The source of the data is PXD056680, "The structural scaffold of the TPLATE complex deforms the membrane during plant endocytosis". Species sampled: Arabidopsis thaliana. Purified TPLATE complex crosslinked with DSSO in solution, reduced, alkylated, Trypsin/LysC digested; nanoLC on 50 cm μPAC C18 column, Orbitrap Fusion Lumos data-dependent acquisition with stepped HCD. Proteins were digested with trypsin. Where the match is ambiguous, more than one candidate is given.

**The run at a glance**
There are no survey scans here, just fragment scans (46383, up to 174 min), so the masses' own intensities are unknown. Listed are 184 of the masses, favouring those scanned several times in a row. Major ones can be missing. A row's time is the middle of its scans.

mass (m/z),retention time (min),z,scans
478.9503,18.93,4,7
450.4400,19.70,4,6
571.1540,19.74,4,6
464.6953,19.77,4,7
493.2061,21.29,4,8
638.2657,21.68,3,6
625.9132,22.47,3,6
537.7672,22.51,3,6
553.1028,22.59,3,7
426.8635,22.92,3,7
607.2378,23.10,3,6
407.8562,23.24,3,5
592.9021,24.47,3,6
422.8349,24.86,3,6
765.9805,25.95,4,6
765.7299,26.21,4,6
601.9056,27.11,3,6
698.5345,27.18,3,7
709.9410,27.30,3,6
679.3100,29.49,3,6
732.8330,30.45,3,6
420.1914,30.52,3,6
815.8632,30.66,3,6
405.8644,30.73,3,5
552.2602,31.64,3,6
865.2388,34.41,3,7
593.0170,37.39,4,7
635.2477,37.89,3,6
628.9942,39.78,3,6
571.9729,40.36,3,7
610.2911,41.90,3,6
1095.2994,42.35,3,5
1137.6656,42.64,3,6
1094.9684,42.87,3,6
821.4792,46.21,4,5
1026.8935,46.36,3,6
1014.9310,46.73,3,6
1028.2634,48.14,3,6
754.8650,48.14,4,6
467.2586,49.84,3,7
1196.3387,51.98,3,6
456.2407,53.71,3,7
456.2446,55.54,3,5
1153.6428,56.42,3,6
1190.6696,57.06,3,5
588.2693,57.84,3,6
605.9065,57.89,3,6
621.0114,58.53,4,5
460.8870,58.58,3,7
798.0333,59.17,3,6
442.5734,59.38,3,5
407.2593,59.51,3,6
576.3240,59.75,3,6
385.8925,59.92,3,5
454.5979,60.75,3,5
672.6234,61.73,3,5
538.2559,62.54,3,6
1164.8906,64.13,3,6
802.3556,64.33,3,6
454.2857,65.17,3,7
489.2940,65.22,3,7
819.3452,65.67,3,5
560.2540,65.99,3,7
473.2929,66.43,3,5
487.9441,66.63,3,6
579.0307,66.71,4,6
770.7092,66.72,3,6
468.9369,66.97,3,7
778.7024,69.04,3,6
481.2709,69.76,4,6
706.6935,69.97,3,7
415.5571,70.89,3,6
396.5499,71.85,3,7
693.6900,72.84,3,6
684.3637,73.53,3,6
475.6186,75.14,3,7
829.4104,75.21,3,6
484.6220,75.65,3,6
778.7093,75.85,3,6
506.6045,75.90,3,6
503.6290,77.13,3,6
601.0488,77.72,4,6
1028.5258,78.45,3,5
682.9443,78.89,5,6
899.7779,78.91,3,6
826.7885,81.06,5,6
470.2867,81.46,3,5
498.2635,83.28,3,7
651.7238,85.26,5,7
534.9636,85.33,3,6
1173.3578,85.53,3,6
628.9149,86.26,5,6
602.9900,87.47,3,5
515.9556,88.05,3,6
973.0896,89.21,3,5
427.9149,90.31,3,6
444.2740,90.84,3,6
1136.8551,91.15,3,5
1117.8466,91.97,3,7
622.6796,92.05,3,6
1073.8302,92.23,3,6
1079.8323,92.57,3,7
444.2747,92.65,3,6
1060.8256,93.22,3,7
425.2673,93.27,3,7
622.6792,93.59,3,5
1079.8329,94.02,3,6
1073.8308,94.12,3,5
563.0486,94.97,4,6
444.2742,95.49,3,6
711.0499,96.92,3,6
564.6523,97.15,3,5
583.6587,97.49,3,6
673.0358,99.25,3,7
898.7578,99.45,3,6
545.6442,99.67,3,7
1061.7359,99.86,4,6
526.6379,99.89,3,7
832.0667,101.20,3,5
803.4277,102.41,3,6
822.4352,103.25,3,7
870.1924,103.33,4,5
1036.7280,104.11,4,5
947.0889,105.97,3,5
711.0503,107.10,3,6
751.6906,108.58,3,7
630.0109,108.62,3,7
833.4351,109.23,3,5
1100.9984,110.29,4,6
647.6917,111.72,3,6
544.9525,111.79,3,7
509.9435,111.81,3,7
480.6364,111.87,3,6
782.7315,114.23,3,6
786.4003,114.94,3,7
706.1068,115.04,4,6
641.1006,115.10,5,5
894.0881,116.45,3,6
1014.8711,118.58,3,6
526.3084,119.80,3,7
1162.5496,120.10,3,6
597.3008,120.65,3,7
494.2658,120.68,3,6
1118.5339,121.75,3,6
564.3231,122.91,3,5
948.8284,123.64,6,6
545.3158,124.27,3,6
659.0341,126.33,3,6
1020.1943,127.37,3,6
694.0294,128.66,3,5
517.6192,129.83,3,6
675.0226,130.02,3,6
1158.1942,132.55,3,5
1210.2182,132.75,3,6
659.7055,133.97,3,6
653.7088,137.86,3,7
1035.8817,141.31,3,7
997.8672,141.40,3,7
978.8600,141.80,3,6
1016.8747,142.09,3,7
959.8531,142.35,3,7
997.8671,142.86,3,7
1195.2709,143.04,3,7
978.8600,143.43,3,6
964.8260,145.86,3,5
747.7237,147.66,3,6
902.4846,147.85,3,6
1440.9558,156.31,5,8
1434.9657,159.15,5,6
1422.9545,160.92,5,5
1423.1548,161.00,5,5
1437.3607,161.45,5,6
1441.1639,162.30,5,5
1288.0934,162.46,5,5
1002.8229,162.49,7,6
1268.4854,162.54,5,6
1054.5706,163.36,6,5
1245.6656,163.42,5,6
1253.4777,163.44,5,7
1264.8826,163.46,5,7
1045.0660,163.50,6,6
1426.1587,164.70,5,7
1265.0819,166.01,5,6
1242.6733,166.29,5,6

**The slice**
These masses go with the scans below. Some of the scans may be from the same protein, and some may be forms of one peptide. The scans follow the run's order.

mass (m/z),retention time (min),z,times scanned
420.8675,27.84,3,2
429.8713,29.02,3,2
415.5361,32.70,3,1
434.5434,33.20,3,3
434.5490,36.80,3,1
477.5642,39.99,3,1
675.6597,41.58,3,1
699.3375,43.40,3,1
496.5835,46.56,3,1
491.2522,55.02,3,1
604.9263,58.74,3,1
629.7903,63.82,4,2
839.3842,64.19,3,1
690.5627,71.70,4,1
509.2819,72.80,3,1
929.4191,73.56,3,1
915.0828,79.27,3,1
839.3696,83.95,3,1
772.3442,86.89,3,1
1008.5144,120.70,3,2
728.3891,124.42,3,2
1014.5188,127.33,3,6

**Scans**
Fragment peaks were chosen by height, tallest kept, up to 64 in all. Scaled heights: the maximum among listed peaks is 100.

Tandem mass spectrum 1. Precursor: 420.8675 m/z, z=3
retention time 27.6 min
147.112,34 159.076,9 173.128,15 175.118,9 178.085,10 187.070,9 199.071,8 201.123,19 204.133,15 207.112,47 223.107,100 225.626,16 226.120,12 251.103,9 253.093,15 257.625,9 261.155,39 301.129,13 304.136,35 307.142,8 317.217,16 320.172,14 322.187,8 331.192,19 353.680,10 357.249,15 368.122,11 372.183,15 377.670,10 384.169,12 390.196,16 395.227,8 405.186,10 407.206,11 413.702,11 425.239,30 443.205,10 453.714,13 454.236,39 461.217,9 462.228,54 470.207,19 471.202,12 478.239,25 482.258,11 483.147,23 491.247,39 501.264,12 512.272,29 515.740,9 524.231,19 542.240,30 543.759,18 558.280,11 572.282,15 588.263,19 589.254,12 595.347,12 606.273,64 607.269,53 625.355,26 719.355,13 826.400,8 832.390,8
Peak assignments: y1 147.112, y2 261.155, y3 390.196, y4 491.247, y5 606.273, y6 719.355, b3 384.169, b4 471.202, b5 542.240, y3-H2O 372.183, y5-H2O 588.263, y5-NH3 589.254, b3-CH4SO 320.172, b4-CH4SO 407.206, b5-CH4SO 478.239, b5-H2O 524.231, a4 443.205
Interpretation: M[+15.9949]VHSALDTENK (confidence 95%)
Protein: hypothetical protein (AXX17_At5g56720, A0A178UDG0)

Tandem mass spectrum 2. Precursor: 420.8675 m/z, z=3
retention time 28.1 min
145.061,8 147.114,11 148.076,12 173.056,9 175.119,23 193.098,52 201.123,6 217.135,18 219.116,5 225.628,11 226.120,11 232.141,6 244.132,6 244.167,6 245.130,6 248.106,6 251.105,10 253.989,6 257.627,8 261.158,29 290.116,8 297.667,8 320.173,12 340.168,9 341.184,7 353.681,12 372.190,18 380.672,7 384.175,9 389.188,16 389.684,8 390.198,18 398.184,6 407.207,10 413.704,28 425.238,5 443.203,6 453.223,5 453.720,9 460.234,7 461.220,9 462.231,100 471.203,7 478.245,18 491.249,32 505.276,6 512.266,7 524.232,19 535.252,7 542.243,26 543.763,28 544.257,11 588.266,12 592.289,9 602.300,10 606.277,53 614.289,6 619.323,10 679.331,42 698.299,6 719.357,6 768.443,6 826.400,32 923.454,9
The same precursor as scan 1 and at about the same time. The peaks in common include that scan's b4, b5, y1, y2, y3, y4, y5 and y6.
Peak assignments: y1 147.114, y2 261.158, y3 390.198, y4 491.249, y5 606.277, y6 719.357, b3 384.175, b4 471.203, b5 542.243, y2-NH3 244.132, y3-H2O 372.190, y5-H2O 588.266, b3-CH4SO 320.173, b4-CH4SO 407.207, b5-CH4SO 478.245, b5-H2O 524.232, a2 219.116
Interpretation: M[+15.9949]VHSALDTENK (confidence 99%)
Protein: hypothetical protein (AXX17_At5g56720, A0A178UDG0)

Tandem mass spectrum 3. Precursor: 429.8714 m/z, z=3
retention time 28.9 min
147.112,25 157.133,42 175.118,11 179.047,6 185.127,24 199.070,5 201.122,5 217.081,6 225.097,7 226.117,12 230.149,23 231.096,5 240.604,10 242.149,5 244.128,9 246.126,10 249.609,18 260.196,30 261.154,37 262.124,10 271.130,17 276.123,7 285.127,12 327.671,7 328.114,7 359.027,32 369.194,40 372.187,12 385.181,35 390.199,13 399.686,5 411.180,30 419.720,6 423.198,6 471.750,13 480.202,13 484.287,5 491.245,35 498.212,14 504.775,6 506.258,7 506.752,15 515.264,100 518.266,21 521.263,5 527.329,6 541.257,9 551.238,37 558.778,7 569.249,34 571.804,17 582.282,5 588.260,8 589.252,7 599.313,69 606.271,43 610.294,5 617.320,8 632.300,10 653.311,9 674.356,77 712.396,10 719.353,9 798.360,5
Against scan 1, this peptide measures about 27.01 Da heavier. Shared peaks include that scan's y1, y2, y3, y4, y5 and y6. Shifted by that mass: scan 1's b3 to 411.180, b4 to 498.212, b5 to 569.249.
Peak assignments: y1 147.112, y2 261.154, y3 390.199, y4 491.245, y4 2+ 246.126, y5 606.271, y6 719.353, b3 411.180, b4 498.212, b4 2+ 249.609, b5 569.249, b5 2+ 285.127, y2-NH3 244.128, y3-H2O 372.187, y5-H2O 588.260, b4-H2O 480.202, b4-H2O 2+ 240.604, b5-H2O 551.238, b5-H2O 2+ 276.123, a5 541.257
Interpretation: [+43.0058]-MVHSALDTENK (confidence 85%) / something unlisted (confidence 15%)
Protein: hypothetical protein (AXX17_At5g56720, A0A178UDG0)

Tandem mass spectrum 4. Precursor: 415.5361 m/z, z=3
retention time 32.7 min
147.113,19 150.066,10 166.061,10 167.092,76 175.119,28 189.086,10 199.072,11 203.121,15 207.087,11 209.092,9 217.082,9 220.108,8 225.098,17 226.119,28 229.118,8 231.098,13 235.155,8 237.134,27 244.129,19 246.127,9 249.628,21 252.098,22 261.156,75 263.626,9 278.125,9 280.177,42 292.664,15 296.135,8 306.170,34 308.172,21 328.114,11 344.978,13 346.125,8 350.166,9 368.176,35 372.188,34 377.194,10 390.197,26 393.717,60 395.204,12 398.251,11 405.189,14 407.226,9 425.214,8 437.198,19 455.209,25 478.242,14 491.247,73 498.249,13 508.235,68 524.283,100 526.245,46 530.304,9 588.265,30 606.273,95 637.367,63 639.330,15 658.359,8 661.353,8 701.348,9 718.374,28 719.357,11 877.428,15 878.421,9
Compared with scan 1, the neutral mass is about 15.99 Da lighter. Recurring here: that scan's y1, y2, y3, y4, y5 and y6. Moved by the same mass: scan 1's b3 to 368.176, b4 to 455.209, b5 to 526.245.
Peak assignments: y1 147.113, y2 261.156, y3 390.197, y4 491.247, y4 2+ 246.127, y5 606.273, y6 719.357, y8 877.428, b3 368.176, b4 455.209, b5 526.245, b5 2+ 263.626, b6 639.330, y2-NH3 244.129, y3-H2O 372.188, y5-H2O 588.265, y6-H2O 701.348, b3-H2O 350.166, b4-H2O 437.198, b5-H2O 508.235, a2 203.121, a5 498.249, int. DT-CO 189.086, int. DT-H2O 199.072, int. HS-H2O 207.087, int. DT 217.082, int. HS 225.098, int. LD 229.118, int. TE 231.098, int. VH 237.134, int. HSA-H2O 278.125, int. HSA 296.135, int. DTE-H2O 328.114, int. DTE 346.125, int. VHSA 395.204
Interpretation: MVHSALDTENK (confidence 99%)
Protein: hypothetical protein (AXX17_At5g56720, A0A178UDG0)

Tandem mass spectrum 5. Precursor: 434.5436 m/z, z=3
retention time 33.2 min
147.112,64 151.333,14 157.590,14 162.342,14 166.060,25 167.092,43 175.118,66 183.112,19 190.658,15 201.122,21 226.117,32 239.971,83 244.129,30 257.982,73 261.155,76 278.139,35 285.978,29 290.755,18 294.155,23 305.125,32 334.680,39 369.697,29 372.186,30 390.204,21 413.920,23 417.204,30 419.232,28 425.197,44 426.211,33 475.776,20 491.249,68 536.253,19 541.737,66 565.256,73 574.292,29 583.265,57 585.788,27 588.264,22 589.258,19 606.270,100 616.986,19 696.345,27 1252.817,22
Relative to scan 4, the neutral mass is about 57.02 Da heavier. Shared peaks include scan 4's y1, y2, y4 and y5. Moved by the same mass: scan 4's b3 to 425.197, b5 to 583.265, b6 to 696.345.
Peak assignments: y1 147.112, y2 261.155, y4 491.249, y5 606.270, y9 2+ 536.253, y10 2+ 585.788, b3 425.197, b5 583.265, b6 696.345, y2-NH3 244.129, y3-H2O 372.186, y5-H2O 588.264, b5-H2O 565.256, int. VH[+57.0215] 294.155
Interpretation: MVH[+57.0215]SALDTENK (confidence 85%) / something unlisted (confidence 15%)
Protein: hypothetical protein (AXX17_At5g56720, A0A178UDG0)

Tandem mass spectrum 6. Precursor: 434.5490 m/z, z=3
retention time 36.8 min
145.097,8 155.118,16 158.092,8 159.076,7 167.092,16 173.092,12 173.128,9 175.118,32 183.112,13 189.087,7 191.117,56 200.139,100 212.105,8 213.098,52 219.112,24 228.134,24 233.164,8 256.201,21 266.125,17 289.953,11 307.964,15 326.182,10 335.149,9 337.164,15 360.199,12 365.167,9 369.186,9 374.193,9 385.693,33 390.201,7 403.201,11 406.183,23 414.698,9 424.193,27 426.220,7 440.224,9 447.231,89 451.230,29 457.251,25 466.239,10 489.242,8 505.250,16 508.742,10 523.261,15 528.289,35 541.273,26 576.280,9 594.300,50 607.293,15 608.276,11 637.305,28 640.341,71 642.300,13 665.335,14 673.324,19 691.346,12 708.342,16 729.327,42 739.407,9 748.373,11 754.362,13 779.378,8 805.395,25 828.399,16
Peak assignments: y1 175.118, y3 360.199, y4 447.231, y5 594.300, y6 665.335, y7 779.378, b2 266.125, b3 337.164, b4 424.193, b5 523.261, b6 637.305, b7 708.342, y1-NH3 158.092, b4-H2O 406.183, b5-H2O 505.250
Interpretation: HQASVNAFSNAR (confidence 99%)
Protein: hypothetical protein (AXX17_At5g56720, A0A178UDG0)

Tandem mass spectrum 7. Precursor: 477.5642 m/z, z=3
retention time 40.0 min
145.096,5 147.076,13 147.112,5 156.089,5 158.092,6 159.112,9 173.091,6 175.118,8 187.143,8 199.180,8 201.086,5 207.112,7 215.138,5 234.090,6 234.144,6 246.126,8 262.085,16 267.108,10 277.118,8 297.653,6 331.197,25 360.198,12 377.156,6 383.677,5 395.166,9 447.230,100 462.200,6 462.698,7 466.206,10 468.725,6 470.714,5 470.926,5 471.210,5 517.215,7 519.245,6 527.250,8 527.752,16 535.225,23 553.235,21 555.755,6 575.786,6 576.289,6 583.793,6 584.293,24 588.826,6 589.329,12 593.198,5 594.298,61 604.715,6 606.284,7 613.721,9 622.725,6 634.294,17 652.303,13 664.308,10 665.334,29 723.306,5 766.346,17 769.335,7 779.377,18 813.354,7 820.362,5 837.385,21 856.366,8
Compared with scan 6, the neutral mass is about 129.05 Da heavier. Shared peaks include that scan's y1, y3, y4, y5, y6 and y7. Shifted by that mass: that scan's b2 to 395.166 (b3 here), b3 to 466.206 (b4 here), b4 to 553.235 (b5 here), b5 to 652.303 (b6 here), b6 to 766.346 (b7 here).
Peak assignments: y1 175.118, y3 360.198, y4 447.230, y5 594.298, y5 2+ 297.653, y6 665.334, y7 779.377, b2 267.108, b3 395.166, b4 466.206, b5 553.235, b5 2+ 277.118, b6 652.303, b7 766.346, b7 2+ 383.677, b8 837.385, y1-NH3 158.092, y5-H2O 576.289, b3-H2O 377.156, b5-H2O 535.225, b6-H2O 634.294, b8-NH3 820.362
Interpretation: EHQASVNAFSNAR (confidence 99%)
Protein: hypothetical protein (AXX17_At5g56720, A0A178UDG0)

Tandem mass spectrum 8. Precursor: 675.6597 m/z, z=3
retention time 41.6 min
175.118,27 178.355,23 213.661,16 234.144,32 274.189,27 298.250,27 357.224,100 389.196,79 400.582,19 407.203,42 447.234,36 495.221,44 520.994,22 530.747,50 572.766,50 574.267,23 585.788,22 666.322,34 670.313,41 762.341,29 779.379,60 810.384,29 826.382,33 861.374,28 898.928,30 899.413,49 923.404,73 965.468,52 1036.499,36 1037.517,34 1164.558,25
Compared with scan 7, this peptide measures about 594.29 Da heavier. The peaks in common include that scan's y1, y4 and y7. Shifted by that mass, divided by the ion's charge: scan 7's b2 to 861.374 (b8 here), b5 2+ to 574.267 (b11 2+ here).
Peak assignments: y1 175.118, y4 447.234, y7 779.379, y9 965.468, y10 1036.499, y11 1164.558, y17 2+ 898.928, b8 861.374, b9 2+ 495.221, b10 2+ 530.747, b11 2+ 574.267, y7-NH3 762.341
Interpretation: VESHAAEHQASVNAFSNAR (confidence 90%)
Protein: hypothetical protein (AXX17_At5g56720, A0A178UDG0)

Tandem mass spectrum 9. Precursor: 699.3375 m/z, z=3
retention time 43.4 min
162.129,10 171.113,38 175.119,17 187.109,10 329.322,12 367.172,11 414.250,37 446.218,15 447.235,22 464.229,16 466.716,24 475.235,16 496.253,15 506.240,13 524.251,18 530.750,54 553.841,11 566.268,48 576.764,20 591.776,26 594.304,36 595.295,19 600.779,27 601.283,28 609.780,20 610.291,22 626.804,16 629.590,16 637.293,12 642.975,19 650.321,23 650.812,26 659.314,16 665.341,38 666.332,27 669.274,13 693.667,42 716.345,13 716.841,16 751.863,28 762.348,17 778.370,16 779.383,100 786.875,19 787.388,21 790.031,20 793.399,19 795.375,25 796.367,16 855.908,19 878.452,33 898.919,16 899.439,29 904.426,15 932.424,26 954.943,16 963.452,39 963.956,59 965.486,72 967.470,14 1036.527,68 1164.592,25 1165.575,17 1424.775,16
Compared with scan 8, the neutral mass is about 71.03 Da heavier. The peaks in common include scan 8's y1, y4, y7, y9 and y17 2+. Moved by the same mass, divided by the ion's charge: that scan's b8 to 932.424 (b9 here), b9 2+ to 530.750 (b10 2+ here), b10 2+ to 566.268 (b11 2+ here), b11 2+ to 609.780 (b12 2+ here).
Peak assignments: y1 175.119, y4 447.235, y5 594.304, y6 665.341, y7 779.383, y8 878.452, y9 965.486, y10 1036.527, y11 1164.592, y15 2+ 786.875, y17 2+ 898.919, y18 2+ 963.452, b2 171.113, b5 524.251, b6 595.295, b7 666.332, b8 795.375, b9 932.424, b9 2+ 466.716, b10 2+ 530.750, b11 2+ 566.268, b12 2+ 609.780, b13 2+ 659.314, b14 2+ 716.345, b15 2+ 751.863, y7-NH3 762.348, y15-NH3 2+ 778.370, y18-NH3 2+ 954.943, b5-H2O 506.240, b12-H2O 2+ 600.779, b13-H2O 2+ 650.321, b13-NH3 2+ 650.812, a5 496.253, precursor-NH3 3+ 693.667, int. SV 187.109, int. SHAA 367.172, b12-H2O 2+ M+1 601.283, b14 2+ M+1 716.841, y18 2+ M+1 963.956
Interpretation: AVESHAAEHQASVNAFSNAR (confidence 99%)
Protein: hypothetical protein (AXX17_At5g56720, A0A178UDG0)

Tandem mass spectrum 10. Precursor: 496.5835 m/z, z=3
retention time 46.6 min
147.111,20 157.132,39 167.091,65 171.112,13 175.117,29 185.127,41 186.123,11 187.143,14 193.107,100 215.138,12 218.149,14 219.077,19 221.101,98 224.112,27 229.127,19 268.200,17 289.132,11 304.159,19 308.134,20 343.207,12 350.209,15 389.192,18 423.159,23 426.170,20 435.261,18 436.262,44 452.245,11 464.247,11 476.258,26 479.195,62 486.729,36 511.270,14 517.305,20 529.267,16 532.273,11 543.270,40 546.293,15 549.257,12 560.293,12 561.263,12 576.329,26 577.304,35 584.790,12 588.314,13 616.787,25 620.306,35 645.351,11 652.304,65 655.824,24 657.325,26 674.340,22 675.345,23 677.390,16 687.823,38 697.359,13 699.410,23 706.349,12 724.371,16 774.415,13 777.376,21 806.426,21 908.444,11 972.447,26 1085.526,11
Peak assignments: y1 147.111, y2 218.149, y6 560.293, y7 697.359, y10 972.447, y10 2+ 486.729, y11 1085.526, y11 2+ 543.270, y12 2+ 616.787, y13 2+ 652.304, y14 2+ 687.823, b2 185.127, y10-CH4SO 908.444, y11-CH4SO 2+ 511.270, y12-CH4SO 2+ 584.790, y13-CH4SO 2+ 620.306, y14-CH4SO 2+ 655.824, a2 157.132
Interpretation: LAAM[+15.9949]LGAM[+15.9949]HGDGIAK (confidence 99%)
Protein: hypothetical protein (AXX17_At5g56720, A0A178UDG0)

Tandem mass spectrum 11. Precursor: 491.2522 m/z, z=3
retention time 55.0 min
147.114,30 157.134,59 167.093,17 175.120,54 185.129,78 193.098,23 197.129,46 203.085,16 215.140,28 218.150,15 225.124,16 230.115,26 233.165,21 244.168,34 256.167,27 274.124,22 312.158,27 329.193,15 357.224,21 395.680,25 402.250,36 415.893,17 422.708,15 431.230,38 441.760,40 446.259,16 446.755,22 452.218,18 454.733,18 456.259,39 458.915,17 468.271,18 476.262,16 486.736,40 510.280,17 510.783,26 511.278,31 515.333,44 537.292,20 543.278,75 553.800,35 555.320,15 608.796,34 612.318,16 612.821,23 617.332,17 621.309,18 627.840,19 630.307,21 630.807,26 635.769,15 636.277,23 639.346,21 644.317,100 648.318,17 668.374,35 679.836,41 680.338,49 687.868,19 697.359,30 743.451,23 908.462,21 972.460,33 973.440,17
Compared with scan 10, the neutral mass is about 15.99 Da lighter. Recurring here: scan 10's b2, y1, y2, y7, y10, y10 2+ and y11 2+. Moved by the same mass, divided by the ion's charge: scan 10's y12 2+ to 608.796, y13 2+ to 644.317, y14 2+ to 679.836.
Peak assignments: y1 147.114, y2 218.150, y7 697.359, y8 2+ 422.708, y10 972.460, y10 2+ 486.736, y11 2+ 543.278, y12 2+ 608.796, y13 2+ 644.317, y14 2+ 679.836, b2 185.129, b3 256.167, y7-NH3 680.338, y10-CH4SO 908.462, y10-CH4SO 2+ 454.733, y11-CH4SO 2+ 511.278, y13-CH4SO 2+ 612.318, a2 157.134, int. AAM 274.124, y13-CH4SO 2+ M+1 612.821
Interpretation: LAAMLGAM[+15.9949]HGDGIAK (confidence 99%)
Protein: hypothetical protein (AXX17_At5g56720, A0A178UDG0)

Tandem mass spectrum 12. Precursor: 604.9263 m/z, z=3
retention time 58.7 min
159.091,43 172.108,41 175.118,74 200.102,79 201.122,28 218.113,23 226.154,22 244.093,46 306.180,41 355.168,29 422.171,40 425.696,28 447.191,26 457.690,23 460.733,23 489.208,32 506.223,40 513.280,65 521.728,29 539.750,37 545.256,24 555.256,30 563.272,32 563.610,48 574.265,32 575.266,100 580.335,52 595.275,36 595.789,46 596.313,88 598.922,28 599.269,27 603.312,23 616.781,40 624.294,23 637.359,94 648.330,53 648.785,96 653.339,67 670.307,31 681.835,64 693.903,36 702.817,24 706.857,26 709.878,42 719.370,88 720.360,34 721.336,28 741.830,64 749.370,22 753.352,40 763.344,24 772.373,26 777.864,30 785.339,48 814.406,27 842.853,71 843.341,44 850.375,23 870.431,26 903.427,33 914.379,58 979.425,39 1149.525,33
Peak assignments: y2 218.113, y3 355.168, y5 555.256, y7 763.344, y8 850.375, y8 2+ 425.696, y9 979.425, y10 2+ 539.750, y11 1149.525, y11 2+ 575.266, y12 2+ 648.785, y13 2+ 741.830, y14 2+ 785.339, y15 2+ 842.853, b3 244.093, y2-H2O 200.102, y12-CH4SO 2+ 616.781, precursor-H2O 3+ 598.922, int. M[+15.9949]AVE 447.191, Imm-W 159.091
Interpretation: GADSWM[+15.9949]AVESHAAEHQA (confidence 99%)
Protein: hypothetical protein (AXX17_At5g56720, A0A178UDG0)

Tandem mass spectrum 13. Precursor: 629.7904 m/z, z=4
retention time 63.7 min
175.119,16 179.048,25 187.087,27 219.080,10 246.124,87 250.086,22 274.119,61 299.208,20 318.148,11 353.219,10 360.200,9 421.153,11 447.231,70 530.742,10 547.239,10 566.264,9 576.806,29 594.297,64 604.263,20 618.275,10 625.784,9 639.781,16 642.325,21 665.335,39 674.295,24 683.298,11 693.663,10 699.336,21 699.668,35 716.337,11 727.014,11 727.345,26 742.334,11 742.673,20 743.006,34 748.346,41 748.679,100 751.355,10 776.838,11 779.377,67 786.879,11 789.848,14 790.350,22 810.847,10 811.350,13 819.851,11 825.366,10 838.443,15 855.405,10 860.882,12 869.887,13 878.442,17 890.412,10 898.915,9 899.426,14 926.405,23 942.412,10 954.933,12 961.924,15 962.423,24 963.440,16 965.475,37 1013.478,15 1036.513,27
Compared with scan 9, the neutral mass is about 420.14 Da heavier. Shared peaks include scan 9's y6, y7, y8, y9, y10, y15 2+, y17 2+ and y18 2+. Shifted by that mass, divided by the ion's charge: that scan's b12 2+ to 819.851 (b15 2+ here), b14 2+ to 926.405 (b17 2+ here), b15 2+ to 961.924 (b18 2+ here).
Peak assignments: y1 175.119, y3 360.200, y4 447.231, y5 594.297, y6 665.335, y7 779.377, y8 878.442, y9 965.475, y10 1036.513, y14 2+ 751.355, y15 2+ 786.879, y16 2+ 855.405, y17 2+ 898.915, y18 2+ 963.440, y20 3+ 699.336, y21 3+ 748.346, b2 274.119, b3 421.153, b15 2+ 819.851, b17 2+ 926.405, b18 2+ 961.924, y17-NH3 2+ 890.412, y18-NH3 2+ 954.933, b15-H2O 2+ 810.847, b16-NH3 2+ 860.882, a2 246.124, int. M[+15.9949]A 219.080, int. M[+15.9949]AV 318.148, y20 3+ M+1 699.668, y21 3+ M+1 748.679, b15-H2O 2+ M+1 811.350, b18 2+ M+1 962.423
Interpretation: SWM[+15.9949]AVESHAAEHQASVNAFSNAR (confidence 99%)
Protein: hypothetical protein (AXX17_At5g56720, A0A178UDG0)

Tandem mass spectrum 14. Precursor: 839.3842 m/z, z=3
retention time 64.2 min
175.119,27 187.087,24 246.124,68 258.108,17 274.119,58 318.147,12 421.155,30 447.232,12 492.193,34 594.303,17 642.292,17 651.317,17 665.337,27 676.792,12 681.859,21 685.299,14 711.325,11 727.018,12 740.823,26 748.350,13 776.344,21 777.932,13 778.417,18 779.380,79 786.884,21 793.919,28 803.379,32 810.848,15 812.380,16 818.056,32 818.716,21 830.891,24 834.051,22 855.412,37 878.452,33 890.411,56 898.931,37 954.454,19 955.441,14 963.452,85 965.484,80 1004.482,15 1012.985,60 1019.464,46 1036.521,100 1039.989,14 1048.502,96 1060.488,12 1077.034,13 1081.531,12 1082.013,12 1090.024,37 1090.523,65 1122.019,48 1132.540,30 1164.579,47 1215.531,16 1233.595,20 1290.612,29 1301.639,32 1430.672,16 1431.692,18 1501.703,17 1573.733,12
The same neutral mass as scan 13, in a different charge state and at about the same time. The peaks in common include that scan's y8, y9, y10, y15 2+, y16 2+, y17 2+, y18 2+ and y21 3+.
Peak assignments: y1 175.119, y4 447.232, y5 594.303, y6 665.337, y7 779.380, y8 878.452, y9 965.484, y10 1036.521, y11 1164.579, y12 1301.639, y12 2+ 651.317, y13 1430.672, y14 1501.703, y15 2+ 786.884, y16 2+ 855.412, y17 2+ 898.931, y18 2+ 963.452, y19 2+ 1012.985, y20 2+ 1048.502, y21 2+ 1122.019, y21 3+ 748.350, b2 274.119, b3 421.155, b4 492.193, b11 1215.531, b12 2+ 676.792, b13 2+ 740.823, b14 2+ 776.344, y17-NH3 2+ 890.411, y18-H2O 2+ 954.454, y19-NH3 2+ 1004.482, y20-NH3 2+ 1039.989, y21-CH4SO 2+ 1090.024, b15-H2O 2+ 810.848, a2 246.124, precursor-CH4SO 3+ 818.056, int. M[+15.9949]AV 318.147, y21-CH4SO 2+ M+1 1090.523
Interpretation: SWM[+15.9949]AVESHAAEHQASVNAFSNAR (confidence 99%)
Protein: hypothetical protein (AXX17_At5g56720, A0A178UDG0)

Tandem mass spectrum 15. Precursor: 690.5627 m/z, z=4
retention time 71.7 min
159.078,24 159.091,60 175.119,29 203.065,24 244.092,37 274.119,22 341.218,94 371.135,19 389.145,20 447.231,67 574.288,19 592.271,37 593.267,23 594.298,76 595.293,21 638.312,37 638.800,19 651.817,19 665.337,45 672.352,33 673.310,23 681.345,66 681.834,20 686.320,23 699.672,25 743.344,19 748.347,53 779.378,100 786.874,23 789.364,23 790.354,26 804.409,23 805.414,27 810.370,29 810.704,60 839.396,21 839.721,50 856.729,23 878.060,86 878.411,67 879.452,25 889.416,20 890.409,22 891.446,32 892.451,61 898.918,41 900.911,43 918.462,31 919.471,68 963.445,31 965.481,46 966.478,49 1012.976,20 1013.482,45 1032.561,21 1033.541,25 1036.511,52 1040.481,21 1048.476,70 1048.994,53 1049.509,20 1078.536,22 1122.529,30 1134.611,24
Relative to scan 13, this peptide measures about 243.09 Da heavier. Shared peaks include scan 13's y6, y7, y9, y10, y15 2+, y17 2+, y18 2+ and y21 3+.
Peak assignments: y1 175.119, y4 447.231, y5 594.298, y6 665.337, y7 779.378, y9 965.481, y10 1036.511, y15 2+ 786.874, y17 2+ 898.918, y18 2+ 963.445, y19 2+ 1012.976, y21 3+ 748.347, y22 3+ 810.370, b3 244.092, y17-NH3 2+ 890.409, int. DSW-H2O 371.135, int. DSW 389.145, Imm-W 159.091, y22 3+ M+1 810.704, y9 M+1 966.478, y19 2+ M+1 1013.482
Interpretation: GADSWM[+15.9949]AVESHAAEHQASVNAFSNAR (confidence 95%)
Protein: hypothetical protein (AXX17_At5g56720, A0A178UDG0)

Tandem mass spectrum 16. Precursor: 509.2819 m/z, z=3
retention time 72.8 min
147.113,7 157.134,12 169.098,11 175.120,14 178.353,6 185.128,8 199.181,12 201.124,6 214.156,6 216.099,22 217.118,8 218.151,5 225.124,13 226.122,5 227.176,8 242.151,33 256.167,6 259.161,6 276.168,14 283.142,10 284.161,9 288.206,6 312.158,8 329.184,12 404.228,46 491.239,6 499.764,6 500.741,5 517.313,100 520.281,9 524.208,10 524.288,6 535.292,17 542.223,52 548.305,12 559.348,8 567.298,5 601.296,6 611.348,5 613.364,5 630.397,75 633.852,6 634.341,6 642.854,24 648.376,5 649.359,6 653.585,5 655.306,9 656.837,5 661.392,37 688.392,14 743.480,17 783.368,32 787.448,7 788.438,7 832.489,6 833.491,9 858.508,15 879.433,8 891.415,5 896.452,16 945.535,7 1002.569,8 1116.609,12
Peak assignments: y1 175.120, y2 276.168, y3 404.228, y4 517.313, y4 2+ 259.161, y5 630.397, y6 743.480, y7 858.508, y8 945.535, y9 1002.569, y10 1116.609, y12 2+ 642.854, b2 242.151, b5 524.288, b8 783.368, b9 896.452, y5-NH3 613.364, y12-H2O 2+ 633.852, y12-NH3 2+ 634.341, b2-NH3 225.124, b9-NH3 879.433, a2 214.156, int. PA 169.098, int. IL-CO 199.181, int. QP 226.122, int. IL 227.176, int. PAN 283.142, int. PANGSD 542.223
Interpretation: LQPANGSDILLQTR (confidence 99%)
Protein: hypothetical protein (AXX17_At5g56720, A0A178UDG0)

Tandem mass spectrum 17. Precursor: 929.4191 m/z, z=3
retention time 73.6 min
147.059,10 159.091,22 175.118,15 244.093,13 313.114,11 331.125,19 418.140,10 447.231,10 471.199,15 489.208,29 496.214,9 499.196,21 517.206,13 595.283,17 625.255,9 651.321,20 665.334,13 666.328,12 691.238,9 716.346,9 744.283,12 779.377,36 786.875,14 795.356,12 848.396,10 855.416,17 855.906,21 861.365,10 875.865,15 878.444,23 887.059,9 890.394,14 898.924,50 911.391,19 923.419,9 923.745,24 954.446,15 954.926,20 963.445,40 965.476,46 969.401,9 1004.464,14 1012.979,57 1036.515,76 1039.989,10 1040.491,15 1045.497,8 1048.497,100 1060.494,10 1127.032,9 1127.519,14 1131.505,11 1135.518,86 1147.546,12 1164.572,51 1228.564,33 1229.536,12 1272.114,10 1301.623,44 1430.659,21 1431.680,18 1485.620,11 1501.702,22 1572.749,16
Peak assignments: no ion series assigned
Interpretation: unassigned

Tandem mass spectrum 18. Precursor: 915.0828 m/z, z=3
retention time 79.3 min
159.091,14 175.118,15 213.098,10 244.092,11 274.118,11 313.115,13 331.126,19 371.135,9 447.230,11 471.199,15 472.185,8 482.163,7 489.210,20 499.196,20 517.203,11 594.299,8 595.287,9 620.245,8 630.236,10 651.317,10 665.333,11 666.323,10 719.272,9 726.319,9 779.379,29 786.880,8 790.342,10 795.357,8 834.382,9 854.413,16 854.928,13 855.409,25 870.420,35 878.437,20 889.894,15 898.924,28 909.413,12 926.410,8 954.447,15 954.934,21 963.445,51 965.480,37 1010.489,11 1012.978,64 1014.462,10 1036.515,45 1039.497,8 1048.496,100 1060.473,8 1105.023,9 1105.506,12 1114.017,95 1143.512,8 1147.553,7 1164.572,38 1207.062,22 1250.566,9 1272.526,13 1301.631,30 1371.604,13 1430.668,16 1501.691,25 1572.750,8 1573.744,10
Against scan 15, the neutral mass is about 16.00 Da lighter. The peaks in common include that scan's y6, y7, y9, y10, y15 2+, y17 2+, y18 2+ and y19 2+.
Peak assignments: y1 175.118, y4 447.230, y5 594.299, y6 665.333, y7 779.379, y8 878.437, y9 965.480, y10 1036.515, y11 1164.572, y12 1301.631, y12 2+ 651.317, y13 1430.668, y15 1572.750, y15 2+ 786.880, y16 2+ 855.409, y17 2+ 898.924, y18 2+ 963.445, y19 2+ 1012.978, y20 2+ 1048.496, y21 2+ 1114.017, y22 2+ 1207.062, y23 2+ 1250.566, b3 244.092, b4 331.126, b5 517.203, b7 719.272, b15 2+ 790.342, y11-NH3 1147.553, y18-H2O 2+ 954.447, y18-NH3 2+ 954.934, y20-H2O 2+ 1039.497, y21-H2O 2+ 1105.023, y21-NH3 2+ 1105.506, b4-H2O 313.115, b5-H2O 499.196, b6-H2O 630.236, a5 489.210, precursor-NH3 3+ 909.413, int. SW 274.118, Imm-W 159.091, y15 M+1 1573.744
Interpretation: GADSWMAVESHAAEHQASVNAFSNAR (confidence 99%)
Protein: hypothetical protein (AXX17_At5g56720, A0A178UDG0)

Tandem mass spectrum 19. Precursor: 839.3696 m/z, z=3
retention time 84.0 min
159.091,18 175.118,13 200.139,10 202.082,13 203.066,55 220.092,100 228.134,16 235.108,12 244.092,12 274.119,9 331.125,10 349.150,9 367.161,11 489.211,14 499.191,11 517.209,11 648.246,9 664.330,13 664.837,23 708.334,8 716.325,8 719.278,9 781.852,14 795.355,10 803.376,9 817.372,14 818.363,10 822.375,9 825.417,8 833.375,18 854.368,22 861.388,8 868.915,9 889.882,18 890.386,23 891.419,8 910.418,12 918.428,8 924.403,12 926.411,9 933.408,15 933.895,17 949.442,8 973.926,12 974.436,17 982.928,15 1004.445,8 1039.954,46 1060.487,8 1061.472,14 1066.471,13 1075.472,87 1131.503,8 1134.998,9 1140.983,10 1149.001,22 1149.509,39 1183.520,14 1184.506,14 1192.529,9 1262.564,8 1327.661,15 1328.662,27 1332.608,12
Relative to scan 18, this peptide measures about 227.14 Da lighter. The peaks in common include scan 18's b3, b4, b5 and b7. Shifted by that mass: scan 18's y4 to 220.092 (y2 here), y5 to 367.161 (y3 here).
Peak assignments: y2 220.092, y3 367.161, b3 244.092, b4 331.125, b5 517.209, b6 648.246, b7 719.278, b8 818.363, b16 2+ 854.368, b17 2+ 889.882, b18 2+ 933.408, b19 2+ 982.928, b20 2+ 1039.954, b21 2+ 1075.472, b22 2+ 1149.001, b23 2+ 1192.529, y2-H2O 202.082, y2-NH3 203.066, y3-H2O 349.150, y18-NH3 2+ 926.411, b5-H2O 499.191, b18-H2O 2+ 924.403, b19-H2O 2+ 973.926, b19-NH3 2+ 974.436, b21-H2O 2+ 1066.471, b23-H2O 2+ 1183.520, a5 489.211, precursor-H2O 3+ 833.375, int. FS 235.108, int. SW 274.119, Imm-W 159.091, b17 2+ M+1 890.386, b22 2+ M+1 1149.509
Interpretation: GADSWMAVESHAAEHQASVNAFSN (confidence 99%)
Protein: hypothetical protein (AXX17_At5g56720, A0A178UDG0)

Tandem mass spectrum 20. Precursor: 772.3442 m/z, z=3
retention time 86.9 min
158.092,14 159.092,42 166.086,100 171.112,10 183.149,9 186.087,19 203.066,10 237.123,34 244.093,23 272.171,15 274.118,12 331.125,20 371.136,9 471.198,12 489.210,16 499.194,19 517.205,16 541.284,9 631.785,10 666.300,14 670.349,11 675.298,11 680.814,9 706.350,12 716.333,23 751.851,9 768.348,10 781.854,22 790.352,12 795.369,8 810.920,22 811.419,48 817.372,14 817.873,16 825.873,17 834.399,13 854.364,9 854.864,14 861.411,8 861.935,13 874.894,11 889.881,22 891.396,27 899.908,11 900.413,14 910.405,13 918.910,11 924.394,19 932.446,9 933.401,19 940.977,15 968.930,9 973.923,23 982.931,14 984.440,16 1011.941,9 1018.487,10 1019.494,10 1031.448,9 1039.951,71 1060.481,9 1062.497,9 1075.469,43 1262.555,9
Compared with scan 19, the neutral mass is about 201.08 Da lighter. Recurring here: that scan's b4, b5, b16 2+, b17 2+, b18 2+, b19 2+, b20 2+ and b21 2+. Shifted by that mass: that scan's y3 to 166.086 (y1 here).
Peak assignments: y1 166.086, y2 237.123, y16 2+ 834.399, y17 2+ 899.908, b3 244.093, b4 331.125, b5 517.205, b16 2+ 854.364, b17 2+ 889.881, b18 2+ 933.401, b19 2+ 982.931, b20 2+ 1039.951, b21 2+ 1075.469, y15-NH3 2+ 790.352, y16-NH3 2+ 825.873, y17-NH3 2+ 891.396, b5-H2O 499.194, b18-H2O 2+ 924.394, b19-H2O 2+ 973.923, b20-NH3 2+ 1031.448, a5 489.210, int. NA-CO 158.092, int. AV 171.112, int. NA 186.087, int. DS 203.066, int. SW 274.118, Imm-W 159.092, b16 2+ M+1 854.864, y17 2+ M+1 900.413
Interpretation: GADSWMAVESHAAEHQASVNAF (confidence 90%)
Protein: hypothetical protein (AXX17_At5g56720, A0A178UDG0)

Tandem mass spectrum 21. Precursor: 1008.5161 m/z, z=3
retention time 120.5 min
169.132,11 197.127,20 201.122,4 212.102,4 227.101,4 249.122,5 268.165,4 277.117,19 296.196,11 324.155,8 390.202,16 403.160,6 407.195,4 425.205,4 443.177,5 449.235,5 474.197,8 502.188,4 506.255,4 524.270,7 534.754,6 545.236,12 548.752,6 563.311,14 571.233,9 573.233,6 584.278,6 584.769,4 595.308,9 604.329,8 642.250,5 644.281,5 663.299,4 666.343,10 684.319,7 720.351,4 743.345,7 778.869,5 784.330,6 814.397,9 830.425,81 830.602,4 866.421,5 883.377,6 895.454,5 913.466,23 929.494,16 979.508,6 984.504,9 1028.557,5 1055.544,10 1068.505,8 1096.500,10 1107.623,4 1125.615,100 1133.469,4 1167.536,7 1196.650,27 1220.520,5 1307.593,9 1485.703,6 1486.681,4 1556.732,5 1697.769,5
Peak assignments: y5 604.329, y7 830.425, y8 929.494, y9 1028.557, y10 1125.615, y10 2+ 563.311, y11 1196.650, b2 277.117, b3 390.202, b7 814.397, b8 913.466, b9 984.504, b10 1055.544, b14 1485.703, b15 1556.732, b8-H2O 895.454, a2 249.122, int. PV-CO 169.132, int. PV 197.127, int. TV 201.122, int. PE 227.101, int. APV 268.165, int. PVV 296.196, int. PPE 324.155, int. PPET 425.205, int. PESE 443.177, int. PPETV 524.270, int. PESEQ 571.233, int. PPETVA 595.308, int. PESEQL 684.319
Interpretation: FELPPETVAAGD[-18.0106]EFAASLAPVVPESEQLK (confidence 65%) / FELPPETVAAGDE[-18.0106]FAASLAPVVPESEQLK (confidence 20%) / something unlisted (confidence 15%)
Too few site-determining ions to place the modification firmly.
Protein: hypothetical protein (AXX17_At5g56720, A0A178UDG0)

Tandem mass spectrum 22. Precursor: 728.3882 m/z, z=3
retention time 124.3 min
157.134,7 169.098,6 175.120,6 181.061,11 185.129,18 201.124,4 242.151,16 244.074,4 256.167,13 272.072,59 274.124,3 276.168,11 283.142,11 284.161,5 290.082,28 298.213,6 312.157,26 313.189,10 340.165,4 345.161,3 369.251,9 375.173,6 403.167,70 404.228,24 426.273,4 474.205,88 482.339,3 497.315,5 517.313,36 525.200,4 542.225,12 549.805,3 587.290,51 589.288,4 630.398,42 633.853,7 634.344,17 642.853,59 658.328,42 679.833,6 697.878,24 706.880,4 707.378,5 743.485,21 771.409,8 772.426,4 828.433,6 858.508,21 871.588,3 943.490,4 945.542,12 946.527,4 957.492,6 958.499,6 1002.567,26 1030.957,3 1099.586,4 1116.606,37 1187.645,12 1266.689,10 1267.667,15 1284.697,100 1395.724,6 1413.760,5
Against scan 16, this peptide measures about 657.32 Da heavier. Recurring here: scan 16's y4, y5, y6, y7, y8, y9, y10 and y12 2+.
Peak assignments: y1 175.120, y2 276.168, y3 404.228, y4 517.313, y5 630.398, y6 743.485, y7 858.508, y8 945.542, y9 1002.567, y10 1116.606, y11 1187.645, y12 1284.697, y12 2+ 642.853, y13 2+ 706.880, b2 290.082, b3 403.167, b4 474.205, b5 587.290, b6 658.328, b7 771.409, y10-NH3 1099.586, y10-H2O 2+ 549.805, y12-H2O 1266.689, y12-NH3 1267.667, y12-H2O 2+ 633.853, y12-NH3 2+ 634.344, y13-NH3 1395.724, y13-H2O 2+ 697.878, b2-H2O 272.072, a3 375.173, int. LA-CO 157.134, int. PA 169.098, int. LA 185.129, int. LQ 242.151, int. ALA 256.167, int. C[+57.0215]L 274.124, int. PAN 283.142, int. LAL 298.213, int. ALQ 313.189, int. PANG 340.165, int. C[+57.0215]LA 345.161, int. LALA 369.251, int. LALQ 426.273, int. PANGSD 542.225, y13 2+ M+1 707.378
Interpretation: [+42.0106]-SC[+57.0215]LALALQPANGSDILLQTR (confidence 99%)
Protein: hypothetical protein (AXX17_At5g56720, A0A178UDG0)

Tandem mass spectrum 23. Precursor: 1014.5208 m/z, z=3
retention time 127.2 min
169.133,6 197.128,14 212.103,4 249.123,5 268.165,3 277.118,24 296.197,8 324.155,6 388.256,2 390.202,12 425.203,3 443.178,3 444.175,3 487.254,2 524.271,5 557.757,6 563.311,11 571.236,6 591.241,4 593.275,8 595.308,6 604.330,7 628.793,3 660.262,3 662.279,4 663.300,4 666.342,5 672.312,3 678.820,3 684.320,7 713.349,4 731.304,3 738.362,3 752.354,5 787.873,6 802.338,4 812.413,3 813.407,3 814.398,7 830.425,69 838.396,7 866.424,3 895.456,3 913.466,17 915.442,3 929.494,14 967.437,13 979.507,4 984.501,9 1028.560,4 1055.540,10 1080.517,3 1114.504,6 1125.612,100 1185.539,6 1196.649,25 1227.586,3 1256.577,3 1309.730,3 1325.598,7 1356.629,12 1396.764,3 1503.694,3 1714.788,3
Peak assignments: y3 388.256, y5 604.330, y7 830.425, y8 929.494, y9 1028.560, y10 1125.612, y10 2+ 563.311, y11 1196.649, y12 1309.730, y13 1396.764, b2 277.118, b3 390.202, b4 487.254, b6 713.349, b7 814.398, b8 913.466, b9 984.501, b10 1055.540, b12 1227.586, b13 1356.629, b14 1503.694, y7-H2O 812.413, b8-H2O 895.456, b17-H2O 1714.788, a2 249.123, int. PV-CO 169.133, int. PV 197.128, int. APV 268.165, int. PVV 296.197, int. PPE 324.155, int. PPET 425.203, int. PESE 443.178, int. PPETV 524.271, int. PESEQ 571.236, int. PPETVA 595.308, int. PESEQL 684.320
Interpretation: FELPPETVAAGDEFAASLAPVVPESEQLK (confidence 99%)
Protein: hypothetical protein (AXX17_At5g56720, A0A178UDG0)

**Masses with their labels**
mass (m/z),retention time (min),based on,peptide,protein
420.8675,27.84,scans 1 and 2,M[+15.9949]VHSALDTENK,hypothetical protein (A0A178UDG0)
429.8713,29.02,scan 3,[+43.0058]-MVHSALDTENK,hypothetical protein (A0A178UDG0)
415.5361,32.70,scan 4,MVHSALDTENK,hypothetical protein (A0A178UDG0)
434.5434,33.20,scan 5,MVH[+57.0215]SALDTENK,hypothetical protein (A0A178UDG0)
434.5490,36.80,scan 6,HQASVNAFSNAR,hypothetical protein (A0A178UDG0)
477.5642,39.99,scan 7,EHQASVNAFSNAR,hypothetical protein (A0A178UDG0)
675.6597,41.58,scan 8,VESHAAEHQASVNAFSNAR,hypothetical protein (A0A178UDG0)
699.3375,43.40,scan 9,AVESHAAEHQASVNAFSNAR,hypothetical protein (A0A178UDG0)
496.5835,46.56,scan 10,LAAM[+15.9949]LGAM[+15.9949]HGDGIAK,hypothetical protein (A0A178UDG0)
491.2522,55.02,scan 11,LAAMLGAM[+15.9949]HGDGIAK,hypothetical protein (A0A178UDG0)
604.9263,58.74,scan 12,GADSWM[+15.9949]AVESHAAEHQA,hypothetical protein (A0A178UDG0)
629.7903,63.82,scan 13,SWM[+15.9949]AVESHAAEHQASVNAFSNAR,hypothetical protein (A0A178UDG0)
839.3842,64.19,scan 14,SWM[+15.9949]AVESHAAEHQASVNAFSNAR,hypothetical protein (A0A178UDG0)
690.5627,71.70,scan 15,GADSWM[+15.9949]AVESHAAEHQASVNAFSNAR,hypothetical protein (A0A178UDG0)
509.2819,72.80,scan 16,LQPANGSDILLQTR,hypothetical protein (A0A178UDG0)
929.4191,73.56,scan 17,unknown,-
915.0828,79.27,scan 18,GADSWMAVESHAAEHQASVNAFSNAR,hypothetical protein (A0A178UDG0)
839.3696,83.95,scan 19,GADSWMAVESHAAEHQASVNAFSN,hypothetical protein (A0A178UDG0)
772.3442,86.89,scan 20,GADSWMAVESHAAEHQASVNAF,hypothetical protein (A0A178UDG0)
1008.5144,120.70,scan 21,FELPPETVAAGD[-18.0106]EFAASLAPVVPESEQLK (site uncertain),hypothetical protein (A0A178UDG0)
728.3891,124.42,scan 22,[+42.0106]-SC[+57.0215]LALALQPANGSDILLQTR,hypothetical protein (A0A178UDG0)
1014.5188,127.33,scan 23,FELPPETVAAGDEFAASLAPVVPESEQLK,hypothetical protein (A0A178UDG0)

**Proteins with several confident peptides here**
- Scans 1, 2, 3, 4, 5, 6, 7, 8, 9, 10, 11, 12, 13, 14, 15, 16, 18, 19, 20, 21, 22 and 23: 14 peptides of hypothetical protein (AXX17_At5g56720, A0A178UDG0). These scans cover residues 2-21, 180-205 and 208-262 of its 646 residues.